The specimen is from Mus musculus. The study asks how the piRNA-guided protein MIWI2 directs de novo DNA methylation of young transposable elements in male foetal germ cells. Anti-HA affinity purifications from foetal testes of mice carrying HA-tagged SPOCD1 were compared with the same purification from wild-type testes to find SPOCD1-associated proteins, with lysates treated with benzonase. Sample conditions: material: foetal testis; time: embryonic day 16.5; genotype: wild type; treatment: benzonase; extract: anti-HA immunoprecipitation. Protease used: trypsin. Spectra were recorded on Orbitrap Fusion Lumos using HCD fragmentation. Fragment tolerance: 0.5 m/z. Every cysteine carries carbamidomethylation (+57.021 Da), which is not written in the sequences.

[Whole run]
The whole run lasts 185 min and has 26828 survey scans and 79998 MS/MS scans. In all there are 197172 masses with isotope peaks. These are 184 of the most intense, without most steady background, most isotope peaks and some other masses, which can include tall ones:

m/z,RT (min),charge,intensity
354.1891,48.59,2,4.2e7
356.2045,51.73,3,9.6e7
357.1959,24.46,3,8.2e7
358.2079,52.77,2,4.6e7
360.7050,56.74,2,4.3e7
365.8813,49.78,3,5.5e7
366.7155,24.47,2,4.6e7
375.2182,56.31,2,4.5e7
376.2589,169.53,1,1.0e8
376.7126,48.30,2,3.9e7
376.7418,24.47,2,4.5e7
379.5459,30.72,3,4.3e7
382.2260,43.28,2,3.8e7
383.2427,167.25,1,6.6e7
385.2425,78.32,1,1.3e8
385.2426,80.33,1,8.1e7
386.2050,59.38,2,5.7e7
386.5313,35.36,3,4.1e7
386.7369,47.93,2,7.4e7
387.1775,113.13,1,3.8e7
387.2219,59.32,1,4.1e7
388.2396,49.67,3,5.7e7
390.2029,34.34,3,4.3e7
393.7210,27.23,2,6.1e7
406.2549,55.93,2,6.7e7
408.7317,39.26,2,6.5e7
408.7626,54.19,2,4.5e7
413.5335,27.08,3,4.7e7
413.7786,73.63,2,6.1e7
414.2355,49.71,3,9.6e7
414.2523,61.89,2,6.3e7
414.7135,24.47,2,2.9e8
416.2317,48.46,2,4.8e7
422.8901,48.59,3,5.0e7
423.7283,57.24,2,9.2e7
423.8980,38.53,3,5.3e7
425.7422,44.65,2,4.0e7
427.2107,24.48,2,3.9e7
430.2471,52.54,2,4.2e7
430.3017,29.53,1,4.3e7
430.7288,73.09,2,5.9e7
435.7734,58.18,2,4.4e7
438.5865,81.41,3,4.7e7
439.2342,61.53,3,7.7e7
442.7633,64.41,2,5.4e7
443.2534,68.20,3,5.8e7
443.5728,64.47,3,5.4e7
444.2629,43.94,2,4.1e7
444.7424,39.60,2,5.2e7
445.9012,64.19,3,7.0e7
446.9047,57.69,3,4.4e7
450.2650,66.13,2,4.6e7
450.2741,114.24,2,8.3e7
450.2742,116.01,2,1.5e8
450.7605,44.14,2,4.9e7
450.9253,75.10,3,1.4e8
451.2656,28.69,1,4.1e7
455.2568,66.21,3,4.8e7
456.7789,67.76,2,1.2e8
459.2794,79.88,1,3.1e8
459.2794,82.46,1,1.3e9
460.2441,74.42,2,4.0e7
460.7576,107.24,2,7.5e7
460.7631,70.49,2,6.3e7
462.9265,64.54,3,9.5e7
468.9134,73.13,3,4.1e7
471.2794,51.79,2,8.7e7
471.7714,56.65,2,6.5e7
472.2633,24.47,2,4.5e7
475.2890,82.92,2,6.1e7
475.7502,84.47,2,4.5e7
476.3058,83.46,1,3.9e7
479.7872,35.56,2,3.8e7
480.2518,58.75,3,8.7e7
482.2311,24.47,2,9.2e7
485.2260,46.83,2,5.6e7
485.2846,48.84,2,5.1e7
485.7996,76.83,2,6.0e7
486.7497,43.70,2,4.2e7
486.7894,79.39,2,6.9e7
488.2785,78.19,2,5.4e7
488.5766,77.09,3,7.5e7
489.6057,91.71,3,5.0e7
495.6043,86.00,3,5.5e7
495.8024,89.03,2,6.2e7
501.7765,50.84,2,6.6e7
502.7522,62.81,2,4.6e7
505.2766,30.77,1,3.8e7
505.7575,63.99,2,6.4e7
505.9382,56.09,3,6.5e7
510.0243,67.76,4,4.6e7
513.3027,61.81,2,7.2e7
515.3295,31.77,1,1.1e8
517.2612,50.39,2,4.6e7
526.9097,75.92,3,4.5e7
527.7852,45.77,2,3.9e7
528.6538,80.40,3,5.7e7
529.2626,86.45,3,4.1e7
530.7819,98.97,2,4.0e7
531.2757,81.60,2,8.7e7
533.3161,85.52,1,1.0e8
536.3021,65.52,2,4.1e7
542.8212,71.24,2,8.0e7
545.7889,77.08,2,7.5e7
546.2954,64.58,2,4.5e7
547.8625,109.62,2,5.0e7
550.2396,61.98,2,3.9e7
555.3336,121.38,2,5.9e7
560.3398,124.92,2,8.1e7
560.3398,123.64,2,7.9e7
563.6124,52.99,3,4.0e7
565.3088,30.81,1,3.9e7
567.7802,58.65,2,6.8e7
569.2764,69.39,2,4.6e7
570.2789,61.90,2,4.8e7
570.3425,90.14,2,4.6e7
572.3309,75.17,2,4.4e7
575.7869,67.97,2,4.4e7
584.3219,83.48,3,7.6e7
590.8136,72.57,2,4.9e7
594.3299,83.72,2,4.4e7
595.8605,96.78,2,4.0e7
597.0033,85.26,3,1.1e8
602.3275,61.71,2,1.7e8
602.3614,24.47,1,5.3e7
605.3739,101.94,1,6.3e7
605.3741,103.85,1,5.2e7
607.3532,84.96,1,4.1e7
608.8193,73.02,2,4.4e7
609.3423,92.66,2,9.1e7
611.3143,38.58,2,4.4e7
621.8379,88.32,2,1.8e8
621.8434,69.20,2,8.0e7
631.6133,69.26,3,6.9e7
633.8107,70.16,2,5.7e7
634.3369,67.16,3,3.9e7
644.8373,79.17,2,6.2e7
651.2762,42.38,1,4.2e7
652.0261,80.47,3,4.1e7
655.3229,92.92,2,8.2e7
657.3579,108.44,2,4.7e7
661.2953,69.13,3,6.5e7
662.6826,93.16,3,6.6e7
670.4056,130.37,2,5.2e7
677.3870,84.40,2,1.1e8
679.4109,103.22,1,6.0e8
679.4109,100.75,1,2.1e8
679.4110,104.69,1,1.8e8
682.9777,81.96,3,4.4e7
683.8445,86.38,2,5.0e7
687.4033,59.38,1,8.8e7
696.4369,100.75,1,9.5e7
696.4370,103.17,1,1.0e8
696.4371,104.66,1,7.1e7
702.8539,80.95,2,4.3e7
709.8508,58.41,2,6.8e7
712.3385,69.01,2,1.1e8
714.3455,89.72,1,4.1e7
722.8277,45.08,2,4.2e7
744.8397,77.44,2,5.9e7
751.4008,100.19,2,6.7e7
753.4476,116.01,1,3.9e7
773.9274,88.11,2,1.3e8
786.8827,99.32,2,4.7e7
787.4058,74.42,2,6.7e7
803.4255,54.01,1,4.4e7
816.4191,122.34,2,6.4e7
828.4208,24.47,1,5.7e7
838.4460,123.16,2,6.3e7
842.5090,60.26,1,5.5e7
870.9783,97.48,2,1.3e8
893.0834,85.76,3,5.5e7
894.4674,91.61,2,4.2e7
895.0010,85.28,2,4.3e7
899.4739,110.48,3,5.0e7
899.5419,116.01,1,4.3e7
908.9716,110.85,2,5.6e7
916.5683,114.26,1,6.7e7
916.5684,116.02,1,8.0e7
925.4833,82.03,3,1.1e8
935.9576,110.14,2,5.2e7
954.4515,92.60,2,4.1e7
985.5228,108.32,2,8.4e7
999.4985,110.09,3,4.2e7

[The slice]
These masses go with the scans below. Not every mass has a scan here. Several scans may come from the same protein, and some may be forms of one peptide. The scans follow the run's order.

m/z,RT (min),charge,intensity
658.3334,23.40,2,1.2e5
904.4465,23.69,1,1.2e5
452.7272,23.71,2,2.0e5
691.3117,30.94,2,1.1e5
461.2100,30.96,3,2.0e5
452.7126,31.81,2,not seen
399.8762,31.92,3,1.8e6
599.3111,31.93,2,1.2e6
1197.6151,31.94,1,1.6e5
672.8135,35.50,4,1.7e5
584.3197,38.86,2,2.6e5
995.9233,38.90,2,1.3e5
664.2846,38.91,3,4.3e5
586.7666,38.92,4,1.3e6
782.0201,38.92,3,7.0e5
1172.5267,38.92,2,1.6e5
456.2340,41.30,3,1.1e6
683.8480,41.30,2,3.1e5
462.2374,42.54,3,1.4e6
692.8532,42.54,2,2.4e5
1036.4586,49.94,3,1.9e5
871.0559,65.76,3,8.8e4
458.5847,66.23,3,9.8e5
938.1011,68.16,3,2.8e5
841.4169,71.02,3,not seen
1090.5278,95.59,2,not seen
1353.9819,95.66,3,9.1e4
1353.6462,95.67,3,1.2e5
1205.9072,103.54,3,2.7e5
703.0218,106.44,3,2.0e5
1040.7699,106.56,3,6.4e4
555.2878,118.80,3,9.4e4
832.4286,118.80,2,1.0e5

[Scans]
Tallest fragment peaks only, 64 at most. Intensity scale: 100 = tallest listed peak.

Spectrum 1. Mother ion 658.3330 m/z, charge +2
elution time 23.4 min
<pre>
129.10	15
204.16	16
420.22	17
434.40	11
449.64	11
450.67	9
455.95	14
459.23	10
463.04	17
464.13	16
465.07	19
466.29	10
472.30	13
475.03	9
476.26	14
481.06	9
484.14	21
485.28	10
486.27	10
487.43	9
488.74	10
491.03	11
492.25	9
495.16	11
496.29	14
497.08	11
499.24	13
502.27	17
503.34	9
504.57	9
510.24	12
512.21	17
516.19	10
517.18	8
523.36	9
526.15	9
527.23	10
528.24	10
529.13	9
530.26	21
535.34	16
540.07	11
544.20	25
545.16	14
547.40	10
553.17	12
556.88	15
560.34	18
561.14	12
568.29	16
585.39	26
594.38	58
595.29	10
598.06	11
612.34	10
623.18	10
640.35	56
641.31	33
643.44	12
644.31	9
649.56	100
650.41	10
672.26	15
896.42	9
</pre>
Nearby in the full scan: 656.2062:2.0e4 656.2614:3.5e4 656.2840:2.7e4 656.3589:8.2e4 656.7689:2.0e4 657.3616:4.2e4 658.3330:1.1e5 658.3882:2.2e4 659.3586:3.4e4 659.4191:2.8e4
Assignment: KGASATKHDSEGK
Reliability: 99%
From: Ankycorbin (Rai14, Q9EP71)
Annotation:
129.10 → y(1)-H2O
204.16 → y(2)
420.22 → y(4)
499.24 → b(6)-NH3
516.19 → b(6)
535.34 → y(5)
594.38 → y(12)^2
649.56 → p-H2O^2
672.26 → y(6)
896.42 → b(9)

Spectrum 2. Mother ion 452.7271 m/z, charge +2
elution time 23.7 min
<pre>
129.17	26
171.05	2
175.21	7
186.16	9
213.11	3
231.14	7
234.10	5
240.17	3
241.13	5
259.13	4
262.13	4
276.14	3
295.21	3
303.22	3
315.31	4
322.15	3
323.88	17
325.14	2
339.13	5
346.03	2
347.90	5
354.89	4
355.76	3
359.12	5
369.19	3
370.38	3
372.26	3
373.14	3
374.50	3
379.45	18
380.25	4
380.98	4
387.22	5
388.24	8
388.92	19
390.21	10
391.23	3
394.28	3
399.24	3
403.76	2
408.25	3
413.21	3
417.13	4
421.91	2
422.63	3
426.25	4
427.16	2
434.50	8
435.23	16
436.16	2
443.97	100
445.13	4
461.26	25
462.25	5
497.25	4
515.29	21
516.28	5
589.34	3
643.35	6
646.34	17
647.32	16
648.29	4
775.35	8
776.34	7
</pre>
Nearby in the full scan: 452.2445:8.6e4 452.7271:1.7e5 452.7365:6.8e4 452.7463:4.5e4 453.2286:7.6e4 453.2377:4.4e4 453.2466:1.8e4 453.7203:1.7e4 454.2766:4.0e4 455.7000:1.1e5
Assignment: EEGKANTR
Reliability: 99%
From: SPARC-related modular calcium-binding protein 2 (Smoc2, Q8CD91)
Annotation:
175.21 → y(1)
241.13 → b(2)-H2O
276.14 → y(2)
323.88 → y(6)^2
373.14 → y(3)-NH3
390.21 → y(3)
391.23 → y(3)+i
426.25 → b(4)-H2O
443.97 → p-H2O^2
461.26 → y(4)
462.25 → y(4)+i
497.25 → b(5)-H2O
515.29 → b(5)
516.28 → b(5)+i
589.34 → y(5)
646.34 → y(6)
775.35 → y(7)

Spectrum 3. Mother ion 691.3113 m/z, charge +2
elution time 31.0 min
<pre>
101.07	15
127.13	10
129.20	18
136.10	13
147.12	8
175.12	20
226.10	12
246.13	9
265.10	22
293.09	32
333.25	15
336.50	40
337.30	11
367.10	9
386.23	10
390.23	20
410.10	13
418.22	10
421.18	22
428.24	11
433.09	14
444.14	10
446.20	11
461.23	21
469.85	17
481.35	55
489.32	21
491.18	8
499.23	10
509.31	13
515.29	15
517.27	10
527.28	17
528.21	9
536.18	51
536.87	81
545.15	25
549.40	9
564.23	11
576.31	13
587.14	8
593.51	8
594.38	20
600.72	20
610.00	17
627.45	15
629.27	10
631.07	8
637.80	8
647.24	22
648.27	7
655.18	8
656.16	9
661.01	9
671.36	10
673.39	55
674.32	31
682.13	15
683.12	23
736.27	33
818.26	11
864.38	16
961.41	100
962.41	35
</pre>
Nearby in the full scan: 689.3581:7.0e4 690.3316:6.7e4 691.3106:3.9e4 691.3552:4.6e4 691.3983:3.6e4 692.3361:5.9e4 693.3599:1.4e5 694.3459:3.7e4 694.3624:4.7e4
Assignment: YEQPKCDNTAR
Reliability: 99%
From: SPARC-related modular calcium-binding protein 2 (Smoc2, Q8CD91)
Annotation:
175.12 → y(1)
246.13 → y(2)
265.10 → a(2)
293.09 → b(2)
421.18 → b(3)
461.23 → y(4)
481.35 → y(8)^2
576.31 → y(5)
610.00 → y(10)^2
629.27 → b(5)-NH3
736.27 → y(6)
864.38 → y(7)
961.41 → y(8)
962.41 → y(8)+i

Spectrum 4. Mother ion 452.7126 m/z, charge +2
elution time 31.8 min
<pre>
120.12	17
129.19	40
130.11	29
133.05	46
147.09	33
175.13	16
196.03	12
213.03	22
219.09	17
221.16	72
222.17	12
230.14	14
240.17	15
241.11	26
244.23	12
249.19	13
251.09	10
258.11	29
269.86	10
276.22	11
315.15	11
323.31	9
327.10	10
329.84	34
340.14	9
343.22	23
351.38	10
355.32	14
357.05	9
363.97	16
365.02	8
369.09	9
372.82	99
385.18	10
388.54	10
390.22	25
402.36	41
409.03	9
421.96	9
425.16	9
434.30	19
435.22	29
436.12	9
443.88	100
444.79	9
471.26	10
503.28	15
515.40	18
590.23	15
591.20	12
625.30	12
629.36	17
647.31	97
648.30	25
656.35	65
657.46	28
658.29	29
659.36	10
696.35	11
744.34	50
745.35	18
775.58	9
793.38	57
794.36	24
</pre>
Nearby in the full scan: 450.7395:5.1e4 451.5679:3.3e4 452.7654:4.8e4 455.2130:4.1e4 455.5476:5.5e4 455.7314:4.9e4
Assignment: CPGSINEK
Reliability: 99%
From: SPARC-related modular calcium-binding protein 2 (Smoc2, Q8CD91)
Annotation:
129.19 → y(1)-H2O
133.05 → a(1)
147.09 → y(1)
230.14 → a(2)
240.17 → b(2)-H2O
258.11 → b(2)
276.22 → y(2)
315.15 → b(3)
372.82 → y(7)^2
390.22 → y(3)
443.88 → p-H2O^2
503.28 → y(4)
590.23 → y(5)
629.36 → b(6) or y(6)-H2O
647.31 → y(6)
648.30 → y(6)+i
744.34 → y(7)
745.35 → y(7)+i

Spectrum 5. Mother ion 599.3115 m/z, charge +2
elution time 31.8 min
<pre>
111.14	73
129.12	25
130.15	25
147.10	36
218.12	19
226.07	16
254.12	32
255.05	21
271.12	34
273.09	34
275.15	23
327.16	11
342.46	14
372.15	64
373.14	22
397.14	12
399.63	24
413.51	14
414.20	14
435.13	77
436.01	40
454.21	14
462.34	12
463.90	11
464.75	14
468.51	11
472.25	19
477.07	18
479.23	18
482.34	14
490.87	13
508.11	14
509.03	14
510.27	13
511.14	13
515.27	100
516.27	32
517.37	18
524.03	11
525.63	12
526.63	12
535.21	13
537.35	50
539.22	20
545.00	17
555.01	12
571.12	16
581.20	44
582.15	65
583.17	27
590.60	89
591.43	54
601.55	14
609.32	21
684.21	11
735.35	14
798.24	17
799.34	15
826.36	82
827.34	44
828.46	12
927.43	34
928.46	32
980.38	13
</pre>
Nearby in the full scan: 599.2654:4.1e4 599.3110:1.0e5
Assignment: NRPLQGCPGAK
Reliability: 99%
From: SPARC-related modular calcium-binding protein 2 (Smoc2, Q8CD91)
Annotation:
129.12 → y(1)-H2O
147.10 → y(1)
218.12 → y(2)
254.12 → b(2)-NH3
271.12 → b(2)
275.15 → y(3)
372.15 → y(4)
373.14 → y(4)+i
490.87 → b(9)^2
590.60 → p-H2O^2
609.32 → b(5)
826.36 → b(7)
827.34 → b(7)+i
927.43 → y(9)
980.38 → b(9)

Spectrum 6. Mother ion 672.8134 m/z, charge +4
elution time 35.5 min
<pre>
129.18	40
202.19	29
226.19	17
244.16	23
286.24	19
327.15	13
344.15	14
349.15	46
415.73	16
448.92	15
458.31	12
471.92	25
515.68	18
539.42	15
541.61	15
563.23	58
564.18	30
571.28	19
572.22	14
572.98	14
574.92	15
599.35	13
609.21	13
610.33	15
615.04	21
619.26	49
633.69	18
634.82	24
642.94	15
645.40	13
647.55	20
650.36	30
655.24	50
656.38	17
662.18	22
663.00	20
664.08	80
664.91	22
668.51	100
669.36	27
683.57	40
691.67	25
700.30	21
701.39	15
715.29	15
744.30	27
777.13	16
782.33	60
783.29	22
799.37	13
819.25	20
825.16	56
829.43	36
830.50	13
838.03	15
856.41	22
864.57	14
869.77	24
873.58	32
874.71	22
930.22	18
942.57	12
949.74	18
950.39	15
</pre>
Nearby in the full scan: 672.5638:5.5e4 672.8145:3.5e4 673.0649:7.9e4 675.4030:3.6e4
Assignment: TNKNSASSCDQEHQSALEEAKQPK via the M+1 peak
Reliability: 98%
From: SPARC-related modular calcium-binding protein 2 (Smoc2, Q8CD91)
Annotation:
129.18 → y(1)-H2O
226.19 → y(2)-H2O
244.16 → y(2)
286.24 → y(5)^2
327.15 → b(3)-NH3
344.15 → b(3)
458.31 → b(4)
471.92 → y(8)^2
571.28 → y(5)
599.35 → b(6)-NH3
683.57 → y(12)^2
700.30 → y(6)
715.29 → y(19)^3
744.30 → y(20)^3
782.33 → y(21)^3
825.16 → y(22)^3
829.43 → y(7)
830.50 → y(7)+i
838.03 → b(15)^2
869.77 → y(15)^2
873.58 → b(16)^2
930.22 → b(17)^2
942.57 → y(8)
949.74 → y(16)^2
950.39 → b(9)

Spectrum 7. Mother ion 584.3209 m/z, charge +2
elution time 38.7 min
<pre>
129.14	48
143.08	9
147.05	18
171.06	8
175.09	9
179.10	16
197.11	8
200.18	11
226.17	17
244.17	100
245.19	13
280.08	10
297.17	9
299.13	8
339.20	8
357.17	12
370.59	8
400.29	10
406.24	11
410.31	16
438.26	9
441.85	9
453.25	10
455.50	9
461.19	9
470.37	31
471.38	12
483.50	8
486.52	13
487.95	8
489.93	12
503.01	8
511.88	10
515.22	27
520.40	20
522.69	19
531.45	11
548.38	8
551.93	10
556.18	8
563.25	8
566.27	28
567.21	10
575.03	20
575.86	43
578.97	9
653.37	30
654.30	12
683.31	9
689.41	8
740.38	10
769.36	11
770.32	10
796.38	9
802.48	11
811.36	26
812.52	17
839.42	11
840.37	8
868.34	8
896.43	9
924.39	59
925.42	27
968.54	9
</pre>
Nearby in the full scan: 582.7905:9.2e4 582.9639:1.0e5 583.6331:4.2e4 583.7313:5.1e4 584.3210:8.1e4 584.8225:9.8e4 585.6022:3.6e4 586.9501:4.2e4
Assignment: KAEADPQAIPK
Reliability: 99%
From: Methyl-CpG-binding protein 2 (Mecp2, Q9Z2D6)
Annotation:
129.14 → y(1)-H2O
147.05 → y(1)
200.18 → b(2)
226.17 → y(2)-H2O
244.17 → y(2)
339.20 → y(3)-H2O
357.17 → y(3)
370.59 → b(7)^2
400.29 → b(4)
410.31 → y(4)-H2O
515.22 → b(5)
520.40 → y(10)^2
556.18 → y(5)
653.37 → y(6)
654.30 → y(6)+i
740.38 → b(7)
811.36 → b(8)
839.42 → y(8)
896.43 → a(9)
924.39 → b(9)
925.42 → b(9)+i
968.54 → y(9)

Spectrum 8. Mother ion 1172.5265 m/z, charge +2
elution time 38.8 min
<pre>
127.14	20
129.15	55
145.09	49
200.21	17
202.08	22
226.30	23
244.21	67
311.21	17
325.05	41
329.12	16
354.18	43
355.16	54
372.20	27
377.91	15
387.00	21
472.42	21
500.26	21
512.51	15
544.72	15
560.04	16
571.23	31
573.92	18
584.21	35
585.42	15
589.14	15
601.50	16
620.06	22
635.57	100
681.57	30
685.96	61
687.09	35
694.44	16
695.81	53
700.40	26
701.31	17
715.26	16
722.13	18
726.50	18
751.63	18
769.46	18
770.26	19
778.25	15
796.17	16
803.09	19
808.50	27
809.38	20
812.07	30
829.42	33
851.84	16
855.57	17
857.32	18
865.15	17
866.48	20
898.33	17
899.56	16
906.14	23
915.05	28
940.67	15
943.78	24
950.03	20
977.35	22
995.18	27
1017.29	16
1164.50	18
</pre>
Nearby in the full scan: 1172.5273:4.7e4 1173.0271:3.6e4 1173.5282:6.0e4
Assignment: NSASSCDQEHQSALEEAKQPK
Reliability: 90%
From: SPARC-related modular calcium-binding protein 2 (Smoc2, Q8CD91)
Annotation:
129.15 → y(1)-H2O
202.08 → b(2)
244.21 → y(2)
354.18 → y(3)-H2O
355.16 → y(3)-NH3
372.20 → y(3)
500.26 → y(4)
571.23 → y(5)
589.14 → b(6)-H2O
700.40 → y(6)
722.13 → b(7)
812.07 → y(14)^2
829.42 → y(7)

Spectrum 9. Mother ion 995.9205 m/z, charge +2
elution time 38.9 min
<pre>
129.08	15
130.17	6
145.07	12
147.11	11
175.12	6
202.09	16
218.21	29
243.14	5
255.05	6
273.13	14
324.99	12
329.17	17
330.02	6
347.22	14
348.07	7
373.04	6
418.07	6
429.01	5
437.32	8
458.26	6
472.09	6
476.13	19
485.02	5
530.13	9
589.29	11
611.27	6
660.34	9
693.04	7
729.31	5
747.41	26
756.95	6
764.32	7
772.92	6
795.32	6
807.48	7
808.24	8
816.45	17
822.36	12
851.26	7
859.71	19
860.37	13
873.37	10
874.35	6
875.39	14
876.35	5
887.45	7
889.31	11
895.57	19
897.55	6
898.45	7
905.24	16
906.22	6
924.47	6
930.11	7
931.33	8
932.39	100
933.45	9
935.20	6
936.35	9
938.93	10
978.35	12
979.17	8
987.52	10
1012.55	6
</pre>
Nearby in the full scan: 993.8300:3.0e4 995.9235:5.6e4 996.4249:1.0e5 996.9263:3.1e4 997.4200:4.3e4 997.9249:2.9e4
Compared with scan 8, this peptide measures about 353.21 Da lighter. Recurring here: that scan's b(2). Shifted by that mass: scan 8's y(4) to 147.11 (y(1) here), y(5) to 218.21 (y(2) here), y(6) to 347.22 (y(3) here), y(7) to 476.13 (y(4) here).
Assignment: NSASSCDQEHQSALEEAK
Reliability: 99%
From: SPARC-related modular calcium-binding protein 2 (Smoc2, Q8CD91)
Annotation:
129.08 → y(1)-H2O
147.11 → y(1)
202.09 → b(2)
218.21 → y(2)
255.05 → b(3)-H2O
273.13 → b(3)
329.17 → y(3)-H2O
347.22 → y(3)
458.26 → y(4)-H2O
476.13 → y(4)
589.29 → y(5)
660.34 → y(6)
729.31 → y(7)-H2O
747.41 → y(7)
772.92 → y(13)^2
816.45 → y(14)^2
822.36 → a(8)
875.39 → y(8)
876.35 → y(8)+i
895.57 → y(16)^2
938.93 → y(17)^2
1012.55 → y(9)

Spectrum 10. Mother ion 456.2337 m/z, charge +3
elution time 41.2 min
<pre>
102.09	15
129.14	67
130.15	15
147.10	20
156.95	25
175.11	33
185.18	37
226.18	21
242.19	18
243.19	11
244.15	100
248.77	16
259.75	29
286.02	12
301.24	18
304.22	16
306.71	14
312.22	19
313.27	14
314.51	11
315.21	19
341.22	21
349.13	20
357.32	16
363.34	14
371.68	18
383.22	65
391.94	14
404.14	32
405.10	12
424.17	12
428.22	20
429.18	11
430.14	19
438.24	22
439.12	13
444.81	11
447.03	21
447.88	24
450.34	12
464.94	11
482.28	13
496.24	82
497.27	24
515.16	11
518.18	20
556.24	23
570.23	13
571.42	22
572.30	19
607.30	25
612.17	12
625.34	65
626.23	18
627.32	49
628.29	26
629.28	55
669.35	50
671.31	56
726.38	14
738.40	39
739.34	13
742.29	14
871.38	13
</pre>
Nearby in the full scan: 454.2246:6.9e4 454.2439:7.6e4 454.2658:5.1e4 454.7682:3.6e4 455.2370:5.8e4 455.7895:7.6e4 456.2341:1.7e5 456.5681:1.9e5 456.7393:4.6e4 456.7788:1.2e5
Assignment: CKDPQLEIAHR
Reliability: 99%
From: SPARC-related modular calcium-binding protein 2 (Smoc2, Q8CD91)
Annotation:
175.11 → y(1)
248.77 → y(4)^2
312.22 → y(2)
315.21 → b(5)^2
371.68 → b(6)^2
383.22 → y(3)
404.14 → b(3)
405.10 → b(3)+i
450.34 → p-H2O^3
482.28 → y(8)^2
496.24 → y(4)
497.27 → y(4)+i
625.34 → y(5)
626.23 → y(5)+i
629.28 → b(5)
738.40 → y(6)
739.34 → y(6)+i
742.29 → b(6)
871.38 → b(7)

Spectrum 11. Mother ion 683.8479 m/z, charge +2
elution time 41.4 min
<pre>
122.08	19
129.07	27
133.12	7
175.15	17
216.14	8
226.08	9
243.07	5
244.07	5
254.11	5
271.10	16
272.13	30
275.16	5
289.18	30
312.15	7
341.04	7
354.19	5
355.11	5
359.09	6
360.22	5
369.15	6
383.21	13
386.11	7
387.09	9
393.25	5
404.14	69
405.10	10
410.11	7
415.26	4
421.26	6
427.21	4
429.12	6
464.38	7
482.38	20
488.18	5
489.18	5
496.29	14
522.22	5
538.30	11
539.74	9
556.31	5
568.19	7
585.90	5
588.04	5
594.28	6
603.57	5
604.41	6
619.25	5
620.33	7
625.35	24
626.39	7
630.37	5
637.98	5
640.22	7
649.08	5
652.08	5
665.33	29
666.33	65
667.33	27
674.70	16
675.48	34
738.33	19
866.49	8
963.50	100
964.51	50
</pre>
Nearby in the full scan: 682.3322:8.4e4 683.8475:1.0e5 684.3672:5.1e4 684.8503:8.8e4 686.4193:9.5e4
Same neutral mass as scan 10, at another charge and at about the same time. Recurring here: that scan's b(3), y(1), y(2), y(3), y(4), y(5), y(6) and y(8)^2.
Assignment: CKDPQLEIAHR
Reliability: 99%
From: SPARC-related modular calcium-binding protein 2 (Smoc2, Q8CD91)
Annotation:
133.12 → a(1)
175.15 → y(1)
271.10 → b(2)-H2O
272.13 → b(2)-NH3
289.18 → b(2)
312.15 → y(2)
383.21 → y(3)
386.11 → b(3)-H2O
387.09 → b(3)-NH3
404.14 → b(3)
405.10 → b(3)+i
482.38 → y(8)^2
496.29 → y(4)
539.74 → y(9)^2
625.35 → y(5)
626.39 → y(5)+i
674.70 → p-H2O^2
738.33 → y(6)
866.49 → y(7)
963.50 → y(8)
964.51 → y(8)+i

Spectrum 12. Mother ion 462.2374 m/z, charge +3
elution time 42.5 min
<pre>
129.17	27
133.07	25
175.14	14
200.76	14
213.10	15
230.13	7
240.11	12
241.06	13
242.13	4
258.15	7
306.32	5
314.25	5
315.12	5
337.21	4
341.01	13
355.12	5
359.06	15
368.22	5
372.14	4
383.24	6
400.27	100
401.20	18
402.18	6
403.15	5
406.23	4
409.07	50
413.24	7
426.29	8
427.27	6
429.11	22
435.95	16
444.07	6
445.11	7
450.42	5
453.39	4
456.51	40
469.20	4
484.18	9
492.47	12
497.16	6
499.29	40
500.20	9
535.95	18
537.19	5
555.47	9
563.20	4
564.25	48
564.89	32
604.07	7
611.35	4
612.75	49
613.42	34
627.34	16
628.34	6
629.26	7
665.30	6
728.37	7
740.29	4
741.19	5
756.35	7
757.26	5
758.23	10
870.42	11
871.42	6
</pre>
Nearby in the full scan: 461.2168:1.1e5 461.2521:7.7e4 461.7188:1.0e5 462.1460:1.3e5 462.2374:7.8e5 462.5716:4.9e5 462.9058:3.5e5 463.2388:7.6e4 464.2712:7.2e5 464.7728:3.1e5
Relative to scan 4, the neutral mass is about 480.28 Da heavier. Recurring here: that scan's b(2) and b(3). Shifted by that mass, divided by the ion's charge: scan 4's y(1) to 627.34 (y(5) here), y(2) to 756.35 (y(6) here), y(3) to 870.42 (y(7) here), y(7)^2 to 612.75 (y(11)^2 here).
Assignment: CPGSINEKVPQR
Reliability: 99%
From: SPARC-related modular calcium-binding protein 2 (Smoc2, Q8CD91)
Annotation:
133.07 → a(1)
175.14 → y(1)
200.76 → y(3)^2
230.13 → a(2)
240.11 → b(2)-H2O
258.15 → b(2)
314.25 → y(5)^2
315.12 → b(3)
400.27 → y(3)
401.20 → y(3)+i
409.07 → y(11)^3
435.95 → y(7)^2
456.51 → p-H2O^3
484.18 → b(9)-H2O^2
492.47 → y(8)^2
497.16 → b(5)-H2O
499.29 → y(4)
500.20 → y(4)+i
535.95 → y(9)^2
555.47 → y(10)-H2O^2
564.25 → y(10)^2
612.75 → y(11)^2
627.34 → y(5)
628.34 → y(5)+i
629.26 → b(6)
740.29 → b(7)-H2O
756.35 → y(6)
758.23 → b(7)
870.42 → y(7)
871.42 → y(7)+i

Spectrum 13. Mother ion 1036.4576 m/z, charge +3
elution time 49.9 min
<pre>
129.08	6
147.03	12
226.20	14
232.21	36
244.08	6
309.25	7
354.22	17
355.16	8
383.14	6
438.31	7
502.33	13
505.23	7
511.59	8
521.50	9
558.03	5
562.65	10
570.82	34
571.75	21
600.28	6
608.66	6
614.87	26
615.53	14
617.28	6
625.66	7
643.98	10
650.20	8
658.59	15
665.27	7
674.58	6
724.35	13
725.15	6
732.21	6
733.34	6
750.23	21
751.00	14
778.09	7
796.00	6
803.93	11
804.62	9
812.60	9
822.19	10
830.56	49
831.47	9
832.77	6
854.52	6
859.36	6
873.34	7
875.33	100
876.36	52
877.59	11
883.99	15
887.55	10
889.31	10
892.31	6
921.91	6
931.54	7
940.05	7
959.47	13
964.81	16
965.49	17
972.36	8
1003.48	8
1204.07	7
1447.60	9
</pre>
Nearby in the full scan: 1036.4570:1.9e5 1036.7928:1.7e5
Assignment: VDQDKDRDCSLDCPSSPQKPLCASDGR via the M+1 peak
Reliability: 90%
From: SPARC-related modular calcium-binding protein 2 (Smoc2, Q8CD91)
Annotation:
232.21 → y(2)
438.31 → y(8)^2
502.33 → y(9)^2
505.23 → y(5)
614.87 → y(11)^2
658.59 → y(12)^2
665.27 → y(6)
724.35 → b(12)^2
750.23 → y(14)^2
804.62 → b(13)^2
830.56 → y(15)^2
875.33 → y(8)
876.36 → y(8)+i
883.99 → y(23)^3
940.05 → b(16)^2
964.81 → y(25)^3
972.36 → b(8)
1003.48 → y(9)
1447.60 → b(12)

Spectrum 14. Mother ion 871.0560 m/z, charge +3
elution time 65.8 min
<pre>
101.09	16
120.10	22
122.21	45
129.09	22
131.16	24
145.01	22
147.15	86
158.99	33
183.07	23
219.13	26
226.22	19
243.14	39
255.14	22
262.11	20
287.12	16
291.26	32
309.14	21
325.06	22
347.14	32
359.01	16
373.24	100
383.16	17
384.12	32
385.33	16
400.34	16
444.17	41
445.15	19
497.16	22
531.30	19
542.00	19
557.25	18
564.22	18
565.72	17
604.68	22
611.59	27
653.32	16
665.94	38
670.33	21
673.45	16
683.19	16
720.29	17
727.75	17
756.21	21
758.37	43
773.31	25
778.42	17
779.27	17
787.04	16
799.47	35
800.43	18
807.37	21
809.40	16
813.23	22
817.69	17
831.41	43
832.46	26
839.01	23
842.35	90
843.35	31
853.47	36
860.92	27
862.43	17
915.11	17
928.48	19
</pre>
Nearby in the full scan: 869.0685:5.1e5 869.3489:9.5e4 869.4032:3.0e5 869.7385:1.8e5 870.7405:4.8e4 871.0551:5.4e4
Assignment: SAQNFDDNFNENGTEEGGKIAPEK
Reliability: 90%
From: DnaJ homolog subfamily C member 21 (Dnajc21, E9Q8D0)
Annotation:
120.10 → imm. F
129.09 → y(1)-H2O
131.16 → a(2)
147.15 → y(1)
158.99 → b(2)
287.12 → b(3)
373.24 → y(3)
383.16 → b(4)-H2O
384.12 → b(4)-NH3
444.17 → y(4)
557.25 → y(5)
727.75 → b(13)^2
787.04 → y(15)^2
799.47 → y(8)
800.43 → y(8)+i
842.35 → b(15)^2 or y(23)^3
928.48 → y(9)

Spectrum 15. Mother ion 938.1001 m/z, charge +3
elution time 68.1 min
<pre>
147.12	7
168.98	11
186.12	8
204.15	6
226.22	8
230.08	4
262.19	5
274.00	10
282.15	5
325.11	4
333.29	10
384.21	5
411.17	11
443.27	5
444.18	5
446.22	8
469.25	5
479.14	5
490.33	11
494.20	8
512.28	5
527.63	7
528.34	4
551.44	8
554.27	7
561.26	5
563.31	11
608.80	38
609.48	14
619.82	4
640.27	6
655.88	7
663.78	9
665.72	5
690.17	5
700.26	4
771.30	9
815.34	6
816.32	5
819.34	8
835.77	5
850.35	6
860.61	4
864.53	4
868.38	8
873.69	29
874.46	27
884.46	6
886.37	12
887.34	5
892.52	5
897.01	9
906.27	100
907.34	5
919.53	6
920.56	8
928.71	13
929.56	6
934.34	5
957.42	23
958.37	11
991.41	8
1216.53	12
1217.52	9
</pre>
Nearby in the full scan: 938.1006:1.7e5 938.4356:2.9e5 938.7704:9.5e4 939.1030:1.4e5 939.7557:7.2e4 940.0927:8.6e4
Assignment: EGAGKADDAAAPALETQPQGDEEDIASR
Reliability: 99%
From: SPARC-related modular calcium-binding protein 2 (Smoc2, Q8CD91)
Annotation:
168.98 → b(2)-H2O
230.08 → a(3)
262.19 → y(2)
333.29 → y(3)
443.27 → b(5)
446.22 → y(4)
561.26 → y(5)
563.31 → b(13)^2
608.80 → y(11)^2
619.82 → b(14)^2
815.34 → b(9)
819.34 → y(7)
868.38 → b(10)-H2O
886.37 → b(10)
887.34 → b(10)+i
928.71 → y(17)^2
934.34 → y(8)
957.42 → b(11)
958.37 → b(11)+i
991.41 → y(9)
1216.53 → y(11)
1217.52 → y(11)+i

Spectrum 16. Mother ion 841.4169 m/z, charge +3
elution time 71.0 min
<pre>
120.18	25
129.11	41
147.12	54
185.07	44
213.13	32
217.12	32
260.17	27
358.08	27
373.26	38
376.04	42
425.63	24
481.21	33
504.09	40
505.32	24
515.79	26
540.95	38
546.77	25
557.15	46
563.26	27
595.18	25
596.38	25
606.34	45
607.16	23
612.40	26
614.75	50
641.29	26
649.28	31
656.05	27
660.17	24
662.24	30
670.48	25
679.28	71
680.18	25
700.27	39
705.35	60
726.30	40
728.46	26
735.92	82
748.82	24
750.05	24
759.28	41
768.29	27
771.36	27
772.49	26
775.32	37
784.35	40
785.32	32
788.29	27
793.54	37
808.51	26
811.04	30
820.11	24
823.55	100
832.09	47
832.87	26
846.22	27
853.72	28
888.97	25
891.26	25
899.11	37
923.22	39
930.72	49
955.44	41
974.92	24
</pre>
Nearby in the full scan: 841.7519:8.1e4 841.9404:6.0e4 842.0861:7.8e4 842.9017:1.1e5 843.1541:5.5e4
Assignment: MPFQASPGGKGEGGGATTSAQVM[Oxidation]VIK
Reliability: 90%
From: Methyl-CpG-binding protein 2 (Mecp2, Q9Z2D6)
Annotation:
120.18 → imm. F
129.11 → y(1)-H2O
147.12 → y(1)
260.17 → y(2)
358.08 → b(3)-H2O
376.04 → b(3)
504.09 → b(4)
662.24 → b(6)
759.28 → b(7)
788.29 → a(8)
853.72 → y(18)^2
891.26 → y(8)
930.72 → y(20)^2
974.92 → y(21)^2

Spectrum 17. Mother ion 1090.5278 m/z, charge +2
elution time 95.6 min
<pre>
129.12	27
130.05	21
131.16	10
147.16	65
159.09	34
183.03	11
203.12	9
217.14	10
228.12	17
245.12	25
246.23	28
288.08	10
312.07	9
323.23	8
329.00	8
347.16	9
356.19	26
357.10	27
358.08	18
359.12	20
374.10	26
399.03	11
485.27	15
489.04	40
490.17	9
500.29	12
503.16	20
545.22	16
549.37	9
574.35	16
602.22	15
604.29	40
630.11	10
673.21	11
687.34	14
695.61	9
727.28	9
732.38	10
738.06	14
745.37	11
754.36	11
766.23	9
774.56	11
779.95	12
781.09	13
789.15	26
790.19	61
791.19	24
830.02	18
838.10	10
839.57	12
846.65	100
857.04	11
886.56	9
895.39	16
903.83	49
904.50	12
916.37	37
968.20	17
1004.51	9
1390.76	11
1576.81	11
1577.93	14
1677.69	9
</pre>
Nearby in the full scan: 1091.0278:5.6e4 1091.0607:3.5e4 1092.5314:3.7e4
Assignment: DEEDIASRYPTLWTEQVK
Reliability: 99%
From: SPARC-related modular calcium-binding protein 2 (Smoc2, Q8CD91)
Annotation:
129.12 → y(1)-H2O
147.16 → y(1)
159.09 → imm. W
217.14 → a(2)
228.12 → y(2)-H2O
245.12 → b(2)
246.23 → y(2)
356.19 → y(3)-H2O or b(3)-H2O
357.10 → y(3)-NH3 or b(3)-NH3
374.10 → b(3) or y(3)
485.27 → y(4)-H2O
489.04 → b(4)
490.17 → b(4)+i
503.16 → y(4)
574.35 → a(5)
602.22 → b(5)
604.29 → y(5)
673.21 → b(6)
732.38 → a(7)
754.36 → y(12)^2
790.19 → y(6) or y(13)^2
839.57 → b(14)^2
846.65 → y(14)^2
903.83 → y(15)^2 or b(15)^2
916.37 → b(8)
1004.51 → y(8)
1390.76 → b(12)
1576.81 → b(13)
1677.69 → b(14)

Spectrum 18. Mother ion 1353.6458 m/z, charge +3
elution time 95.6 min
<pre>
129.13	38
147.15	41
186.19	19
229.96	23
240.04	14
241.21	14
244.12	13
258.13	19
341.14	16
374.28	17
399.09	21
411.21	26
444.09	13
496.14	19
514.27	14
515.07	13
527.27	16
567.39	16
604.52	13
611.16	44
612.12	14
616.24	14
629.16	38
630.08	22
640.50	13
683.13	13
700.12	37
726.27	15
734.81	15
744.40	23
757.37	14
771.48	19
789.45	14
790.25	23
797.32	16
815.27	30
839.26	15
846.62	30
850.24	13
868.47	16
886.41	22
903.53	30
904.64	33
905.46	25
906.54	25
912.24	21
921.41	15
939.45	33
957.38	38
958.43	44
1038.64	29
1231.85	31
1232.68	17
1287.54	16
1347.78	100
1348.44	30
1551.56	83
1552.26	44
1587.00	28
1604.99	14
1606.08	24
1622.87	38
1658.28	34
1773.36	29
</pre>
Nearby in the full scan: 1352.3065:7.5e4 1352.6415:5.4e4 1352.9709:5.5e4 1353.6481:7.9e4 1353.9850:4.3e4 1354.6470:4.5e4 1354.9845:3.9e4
Assignment: EGAGKADDAAAPALETQPQ[Deamidated]GDEEDIASRYPTLWTEQVK
Reliability: 40%
Close rivals: EGAGKADDAAAPALETQ[Deamidated]PQGDEEDIASRYPTLWTEQVK (prob. 35%); EGAGKADDAAAPALETQPQGDEEDIASRYPTLWTEQVK via the M+1 peak (prob. 10%); anything else (prob. 15%)
From: SPARC-related modular calcium-binding protein 2 (Smoc2, Q8CD91)
Annotation, assuming the first:
129.13 → y(1)-H2O
147.15 → y(1)
229.96 → a(3)
240.04 → b(3)-H2O
258.13 → b(3)
374.28 → y(3)
444.09 → b(10)^2
496.14 → b(6)-H2O
514.27 → b(6)
604.52 → y(5)
611.16 → b(7)-H2O
612.12 → b(7)-H2O+i
629.16 → b(7)
726.27 → b(8)-H2O
734.81 → b(16)^2
744.40 → b(8)
789.45 → y(20)^3
790.25 → y(6)
797.32 → b(9)-H2O
815.27 → b(9)
846.62 → y(14)^2
868.47 → b(10)-H2O
886.41 → b(10) or y(7)-NH3
903.53 → y(7)
912.24 → b(19)^2
939.45 → b(11)-H2O
957.38 → b(11)
1347.78 → p-H2O^3
1551.56 → y(27)^2
1622.87 → y(29)^2
1658.28 → y(30)^2
1773.36 → y(32)^2

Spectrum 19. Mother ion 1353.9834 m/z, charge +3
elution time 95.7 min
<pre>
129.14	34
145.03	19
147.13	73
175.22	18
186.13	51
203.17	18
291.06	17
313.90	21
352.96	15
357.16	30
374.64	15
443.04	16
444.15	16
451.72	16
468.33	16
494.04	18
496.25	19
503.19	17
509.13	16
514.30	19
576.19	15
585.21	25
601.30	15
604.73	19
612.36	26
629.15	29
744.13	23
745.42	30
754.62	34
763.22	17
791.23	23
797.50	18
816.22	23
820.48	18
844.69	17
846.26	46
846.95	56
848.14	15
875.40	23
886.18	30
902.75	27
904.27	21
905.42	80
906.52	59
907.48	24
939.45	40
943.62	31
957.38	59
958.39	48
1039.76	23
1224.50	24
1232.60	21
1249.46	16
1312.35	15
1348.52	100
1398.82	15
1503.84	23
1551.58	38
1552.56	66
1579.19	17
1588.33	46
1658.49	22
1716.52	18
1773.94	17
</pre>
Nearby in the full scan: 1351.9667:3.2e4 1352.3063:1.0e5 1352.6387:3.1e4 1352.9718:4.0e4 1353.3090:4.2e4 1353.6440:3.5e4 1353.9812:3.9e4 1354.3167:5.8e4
Assignment: EGAGKADDAAAPALETQPQGDEEDIASRYPTLWTEQVK via the M+2 peak
Reliability: 85%
Close rivals: anything else (prob. 15%)
From: SPARC-related modular calcium-binding protein 2 (Smoc2, Q8CD91)
Annotation:
129.14 → y(1)-H2O
147.13 → y(1)
357.16 → y(3)-NH3
443.04 → b(5)
496.25 → b(6)-H2O
503.19 → y(4)
514.30 → b(6)
601.30 → a(7)
629.15 → b(7)
744.13 → b(8)
754.62 → y(12)^2
846.26 → y(14)^2
886.18 → b(10)
939.45 → b(11)-H2O or b(20)^2
957.38 → b(11)
1551.58 → y(27)^2

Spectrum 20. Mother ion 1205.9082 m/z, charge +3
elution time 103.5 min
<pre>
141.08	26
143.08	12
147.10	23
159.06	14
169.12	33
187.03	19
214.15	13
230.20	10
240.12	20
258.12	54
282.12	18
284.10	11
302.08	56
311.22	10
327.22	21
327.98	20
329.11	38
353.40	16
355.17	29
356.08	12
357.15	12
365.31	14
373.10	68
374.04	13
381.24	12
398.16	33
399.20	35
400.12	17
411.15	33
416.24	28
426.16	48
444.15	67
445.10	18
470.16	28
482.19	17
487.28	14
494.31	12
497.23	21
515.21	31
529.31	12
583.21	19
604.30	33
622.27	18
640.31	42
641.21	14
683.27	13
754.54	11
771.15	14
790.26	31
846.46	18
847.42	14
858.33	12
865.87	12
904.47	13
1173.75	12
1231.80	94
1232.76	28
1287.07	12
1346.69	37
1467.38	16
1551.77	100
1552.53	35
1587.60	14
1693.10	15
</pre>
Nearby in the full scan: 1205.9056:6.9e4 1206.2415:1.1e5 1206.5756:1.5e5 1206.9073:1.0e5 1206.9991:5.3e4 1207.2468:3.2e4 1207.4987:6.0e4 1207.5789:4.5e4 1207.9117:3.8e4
Against scan 17, the neutral mass is about 1435.66 Da heavier. Shared peaks include that scan's y(1), y(5), y(12)^2 and y(14)^2.
Assignment: ADDAAAPALETQPQGDEEDIASRYPTLWTEQVK
Reliability: 90%
From: SPARC-related modular calcium-binding protein 2 (Smoc2, Q8CD91)
Annotation:
147.10 → y(1)
159.06 → imm. W
169.12 → b(2)-H2O
187.03 → b(2)
258.12 → b(6)^2
284.10 → b(3)-H2O
302.08 → b(3)
355.17 → b(4)-H2O
357.15 → y(3)-NH3
373.10 → b(4)
374.04 → b(4)+i
426.16 → b(5)-H2O
444.15 → b(5)
445.10 → b(5)+i
497.23 → b(6)-H2O
515.21 → b(6)
604.30 → y(5)
683.27 → b(8)
754.54 → y(12)^2
790.26 → y(6)
846.46 → y(14)^2
1231.80 → y(21)^2
1287.07 → y(22)-NH3^2 or y(22)-H2O^2
1467.38 → y(25)^2

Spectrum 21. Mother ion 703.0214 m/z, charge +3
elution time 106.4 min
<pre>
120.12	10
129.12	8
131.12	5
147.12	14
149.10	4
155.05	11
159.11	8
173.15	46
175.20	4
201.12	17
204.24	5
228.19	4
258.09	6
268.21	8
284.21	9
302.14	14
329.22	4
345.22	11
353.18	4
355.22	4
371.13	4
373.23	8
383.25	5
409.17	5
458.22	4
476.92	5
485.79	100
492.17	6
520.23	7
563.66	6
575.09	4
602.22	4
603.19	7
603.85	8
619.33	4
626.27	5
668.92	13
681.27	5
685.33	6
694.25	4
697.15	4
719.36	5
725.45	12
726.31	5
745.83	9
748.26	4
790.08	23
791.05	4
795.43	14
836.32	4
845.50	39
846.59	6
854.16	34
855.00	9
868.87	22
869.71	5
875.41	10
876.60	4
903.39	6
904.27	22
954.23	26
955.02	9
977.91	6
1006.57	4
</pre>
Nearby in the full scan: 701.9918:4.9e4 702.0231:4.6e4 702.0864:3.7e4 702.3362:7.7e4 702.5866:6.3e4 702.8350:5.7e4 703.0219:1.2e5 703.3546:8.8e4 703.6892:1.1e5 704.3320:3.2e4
Assignment: SITVQELMGCLGVTREEGK
Reliability: 99%
From: SPARC-related modular calcium-binding protein 2 (Smoc2, Q8CD91)
Annotation:
129.12 → y(1)-H2O
147.12 → y(1)
173.15 → a(2)
201.12 → b(2)
204.24 → y(2)
284.21 → b(3)-H2O
302.14 → b(3)
383.25 → b(4)-H2O
485.79 → y(9)-H2O^2
668.92 → y(12)^2
719.36 → y(6)
725.45 → y(13)^2
745.83 → b(14)^2
790.08 → y(14)^2
854.16 → y(15)^2
875.41 → y(8)
876.60 → y(8)+i
903.39 → y(16)^2
954.23 → y(17)^2

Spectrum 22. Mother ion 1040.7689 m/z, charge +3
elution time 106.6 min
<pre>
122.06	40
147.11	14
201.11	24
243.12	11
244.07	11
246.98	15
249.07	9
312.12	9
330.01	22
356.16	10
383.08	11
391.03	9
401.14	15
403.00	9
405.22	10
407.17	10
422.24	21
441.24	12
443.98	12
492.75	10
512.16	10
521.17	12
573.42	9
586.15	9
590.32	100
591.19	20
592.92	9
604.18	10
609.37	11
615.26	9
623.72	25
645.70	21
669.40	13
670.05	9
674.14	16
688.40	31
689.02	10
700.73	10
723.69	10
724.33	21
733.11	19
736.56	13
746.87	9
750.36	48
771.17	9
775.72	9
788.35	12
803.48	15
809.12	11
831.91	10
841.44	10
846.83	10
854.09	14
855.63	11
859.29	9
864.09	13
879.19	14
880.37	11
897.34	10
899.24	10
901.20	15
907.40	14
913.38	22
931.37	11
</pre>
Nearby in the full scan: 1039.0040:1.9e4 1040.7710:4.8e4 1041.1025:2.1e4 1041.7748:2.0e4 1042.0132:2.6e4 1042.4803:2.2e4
Assignment: N[Deamidated]GLDGKDSEEAEEAELYQDLYCPACDK
Reliability: 80%
Close rivals: anything else (prob. 20%)
From: DnaJ homolog subfamily C member 21 (Dnajc21, E9Q8D0), if the peptide is right
Annotation:
147.11 → y(1)
401.14 → b(4)
405.22 → y(3)-NH3
422.24 → y(3)
441.24 → b(5)-NH3
590.32 → y(5)
591.19 → y(5)+i
688.40 → b(13)^2
750.36 → y(6)
788.35 → b(8) or b(15)^2
913.38 → y(7)

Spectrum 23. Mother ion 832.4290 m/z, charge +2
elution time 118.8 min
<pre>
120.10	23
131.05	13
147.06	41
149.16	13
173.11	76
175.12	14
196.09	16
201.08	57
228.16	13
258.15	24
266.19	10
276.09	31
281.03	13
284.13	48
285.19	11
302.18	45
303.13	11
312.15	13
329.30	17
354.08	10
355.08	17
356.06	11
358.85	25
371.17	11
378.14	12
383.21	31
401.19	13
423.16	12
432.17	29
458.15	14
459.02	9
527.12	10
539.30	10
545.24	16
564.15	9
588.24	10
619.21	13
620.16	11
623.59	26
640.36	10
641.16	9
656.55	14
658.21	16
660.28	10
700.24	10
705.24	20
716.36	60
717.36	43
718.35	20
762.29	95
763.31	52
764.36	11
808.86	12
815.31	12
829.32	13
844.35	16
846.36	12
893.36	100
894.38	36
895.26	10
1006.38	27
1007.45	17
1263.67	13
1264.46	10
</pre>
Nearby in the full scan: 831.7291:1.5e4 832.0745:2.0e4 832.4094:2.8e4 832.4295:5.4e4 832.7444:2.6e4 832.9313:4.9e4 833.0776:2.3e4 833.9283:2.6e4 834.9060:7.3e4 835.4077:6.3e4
Against scan 21, this peptide measures about 443.20 Da lighter. The peaks in common include that scan's b(2) and b(3). Shifted by that mass: scan 21's y(6) to 276.09 (y(2) here), y(8) to 432.17 (y(4) here).
Assignment: SITVQELMGCLGVTR
Reliability: 99%
From: SPARC-related modular calcium-binding protein 2 (Smoc2, Q8CD91)
Annotation:
173.11 → a(2)
175.12 → y(1)
201.08 → b(2)
276.09 → y(2)
284.13 → b(3)-H2O
302.18 → b(3)
383.21 → b(4)-H2O
401.19 → b(4)
432.17 → y(4)
545.24 → y(5)
658.21 → b(6)
705.24 → y(6)
762.29 → y(7)
763.31 → y(7)+i
893.36 → y(8)
894.38 → y(8)+i
1006.38 → y(9)
1007.45 → y(9)+i
1263.67 → y(11)

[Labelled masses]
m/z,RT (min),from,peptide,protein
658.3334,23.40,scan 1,KGASATKHDSEGK,Rai14
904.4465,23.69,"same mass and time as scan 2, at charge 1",EEGKANTR,Smoc2
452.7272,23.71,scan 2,EEGKANTR,Smoc2
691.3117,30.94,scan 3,YEQPKCDNTAR,Smoc2
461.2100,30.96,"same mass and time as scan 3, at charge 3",YEQPKCDNTAR,Smoc2
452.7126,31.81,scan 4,CPGSINEK,Smoc2
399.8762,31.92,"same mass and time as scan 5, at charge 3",NRPLQGCPGAK,Smoc2
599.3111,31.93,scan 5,NRPLQGCPGAK,Smoc2
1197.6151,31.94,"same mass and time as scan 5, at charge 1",NRPLQGCPGAK,Smoc2
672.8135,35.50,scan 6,TNKNSASSCDQEHQSALEEAKQPK via the M+1 peak,Smoc2
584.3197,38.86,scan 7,KAEADPQAIPK,Mecp2
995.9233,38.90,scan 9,NSASSCDQEHQSALEEAK,Smoc2
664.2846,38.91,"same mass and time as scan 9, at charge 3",NSASSCDQEHQSALEEAK,Smoc2
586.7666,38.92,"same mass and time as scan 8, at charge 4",NSASSCDQEHQSALEEAKQPK,Smoc2
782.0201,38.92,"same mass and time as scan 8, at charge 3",NSASSCDQEHQSALEEAKQPK,Smoc2
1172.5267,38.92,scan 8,NSASSCDQEHQSALEEAKQPK,Smoc2
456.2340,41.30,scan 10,CKDPQLEIAHR,Smoc2
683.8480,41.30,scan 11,CKDPQLEIAHR,Smoc2
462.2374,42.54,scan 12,CPGSINEKVPQR,Smoc2
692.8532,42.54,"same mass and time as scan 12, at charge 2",CPGSINEKVPQR,Smoc2
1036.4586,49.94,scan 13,VDQDKDRDCSLDCPSSPQKPLCASDGR via the M+1 peak,Smoc2
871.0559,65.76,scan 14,SAQNFDDNFNENGTEEGGKIAPEK,Dnajc21
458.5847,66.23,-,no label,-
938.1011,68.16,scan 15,EGAGKADDAAAPALETQPQGDEEDIASR,Smoc2
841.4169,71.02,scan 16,MPFQASPGGKGEGGGATTSAQVM[Oxidation]VIK,Mecp2
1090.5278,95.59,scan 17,DEEDIASRYPTLWTEQVK,Smoc2
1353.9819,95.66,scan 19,EGAGKADDAAAPALETQPQGDEEDIASRYPTLWTEQVK via the M+2 peak,Smoc2
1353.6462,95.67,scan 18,EGAGKADDAAAPALETQPQ[Deamidated]GDEEDIASRYPTLWTEQVK (modification uncertain),Smoc2
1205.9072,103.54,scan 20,ADDAAAPALETQPQGDEEDIASRYPTLWTEQVK,Smoc2
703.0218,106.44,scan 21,SITVQELMGCLGVTREEGK,Smoc2
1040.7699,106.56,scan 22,N[Deamidated]GLDGKDSEEAEEAELYQDLYCPACDK (uncertain),"Dnajc21, if the peptide is right"
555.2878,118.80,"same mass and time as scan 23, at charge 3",SITVQELMGCLGVTR,Smoc2
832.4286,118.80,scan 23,SITVQELMGCLGVTR,Smoc2

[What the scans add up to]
- Scans 2, 3, 4, 5, 6, 8, 9, 10, 11, 12, 13, 15, 17, 18, 19, 20, 21 and 23: 16 peptides of SPARC-related modular calcium-binding protein 2 (Smoc2, Q8CD91). These scans cover residues 32-58, 71-81, 153-202, 208-231, 276-286, 298-308 and 403-425 of its 447 residues.
- Scans 7 and 16: 2 peptides of Methyl-CpG-binding protein 2 (Mecp2, Q9Z2D6). These scans cover residues 224-249 and 256-266 of its 484 residues.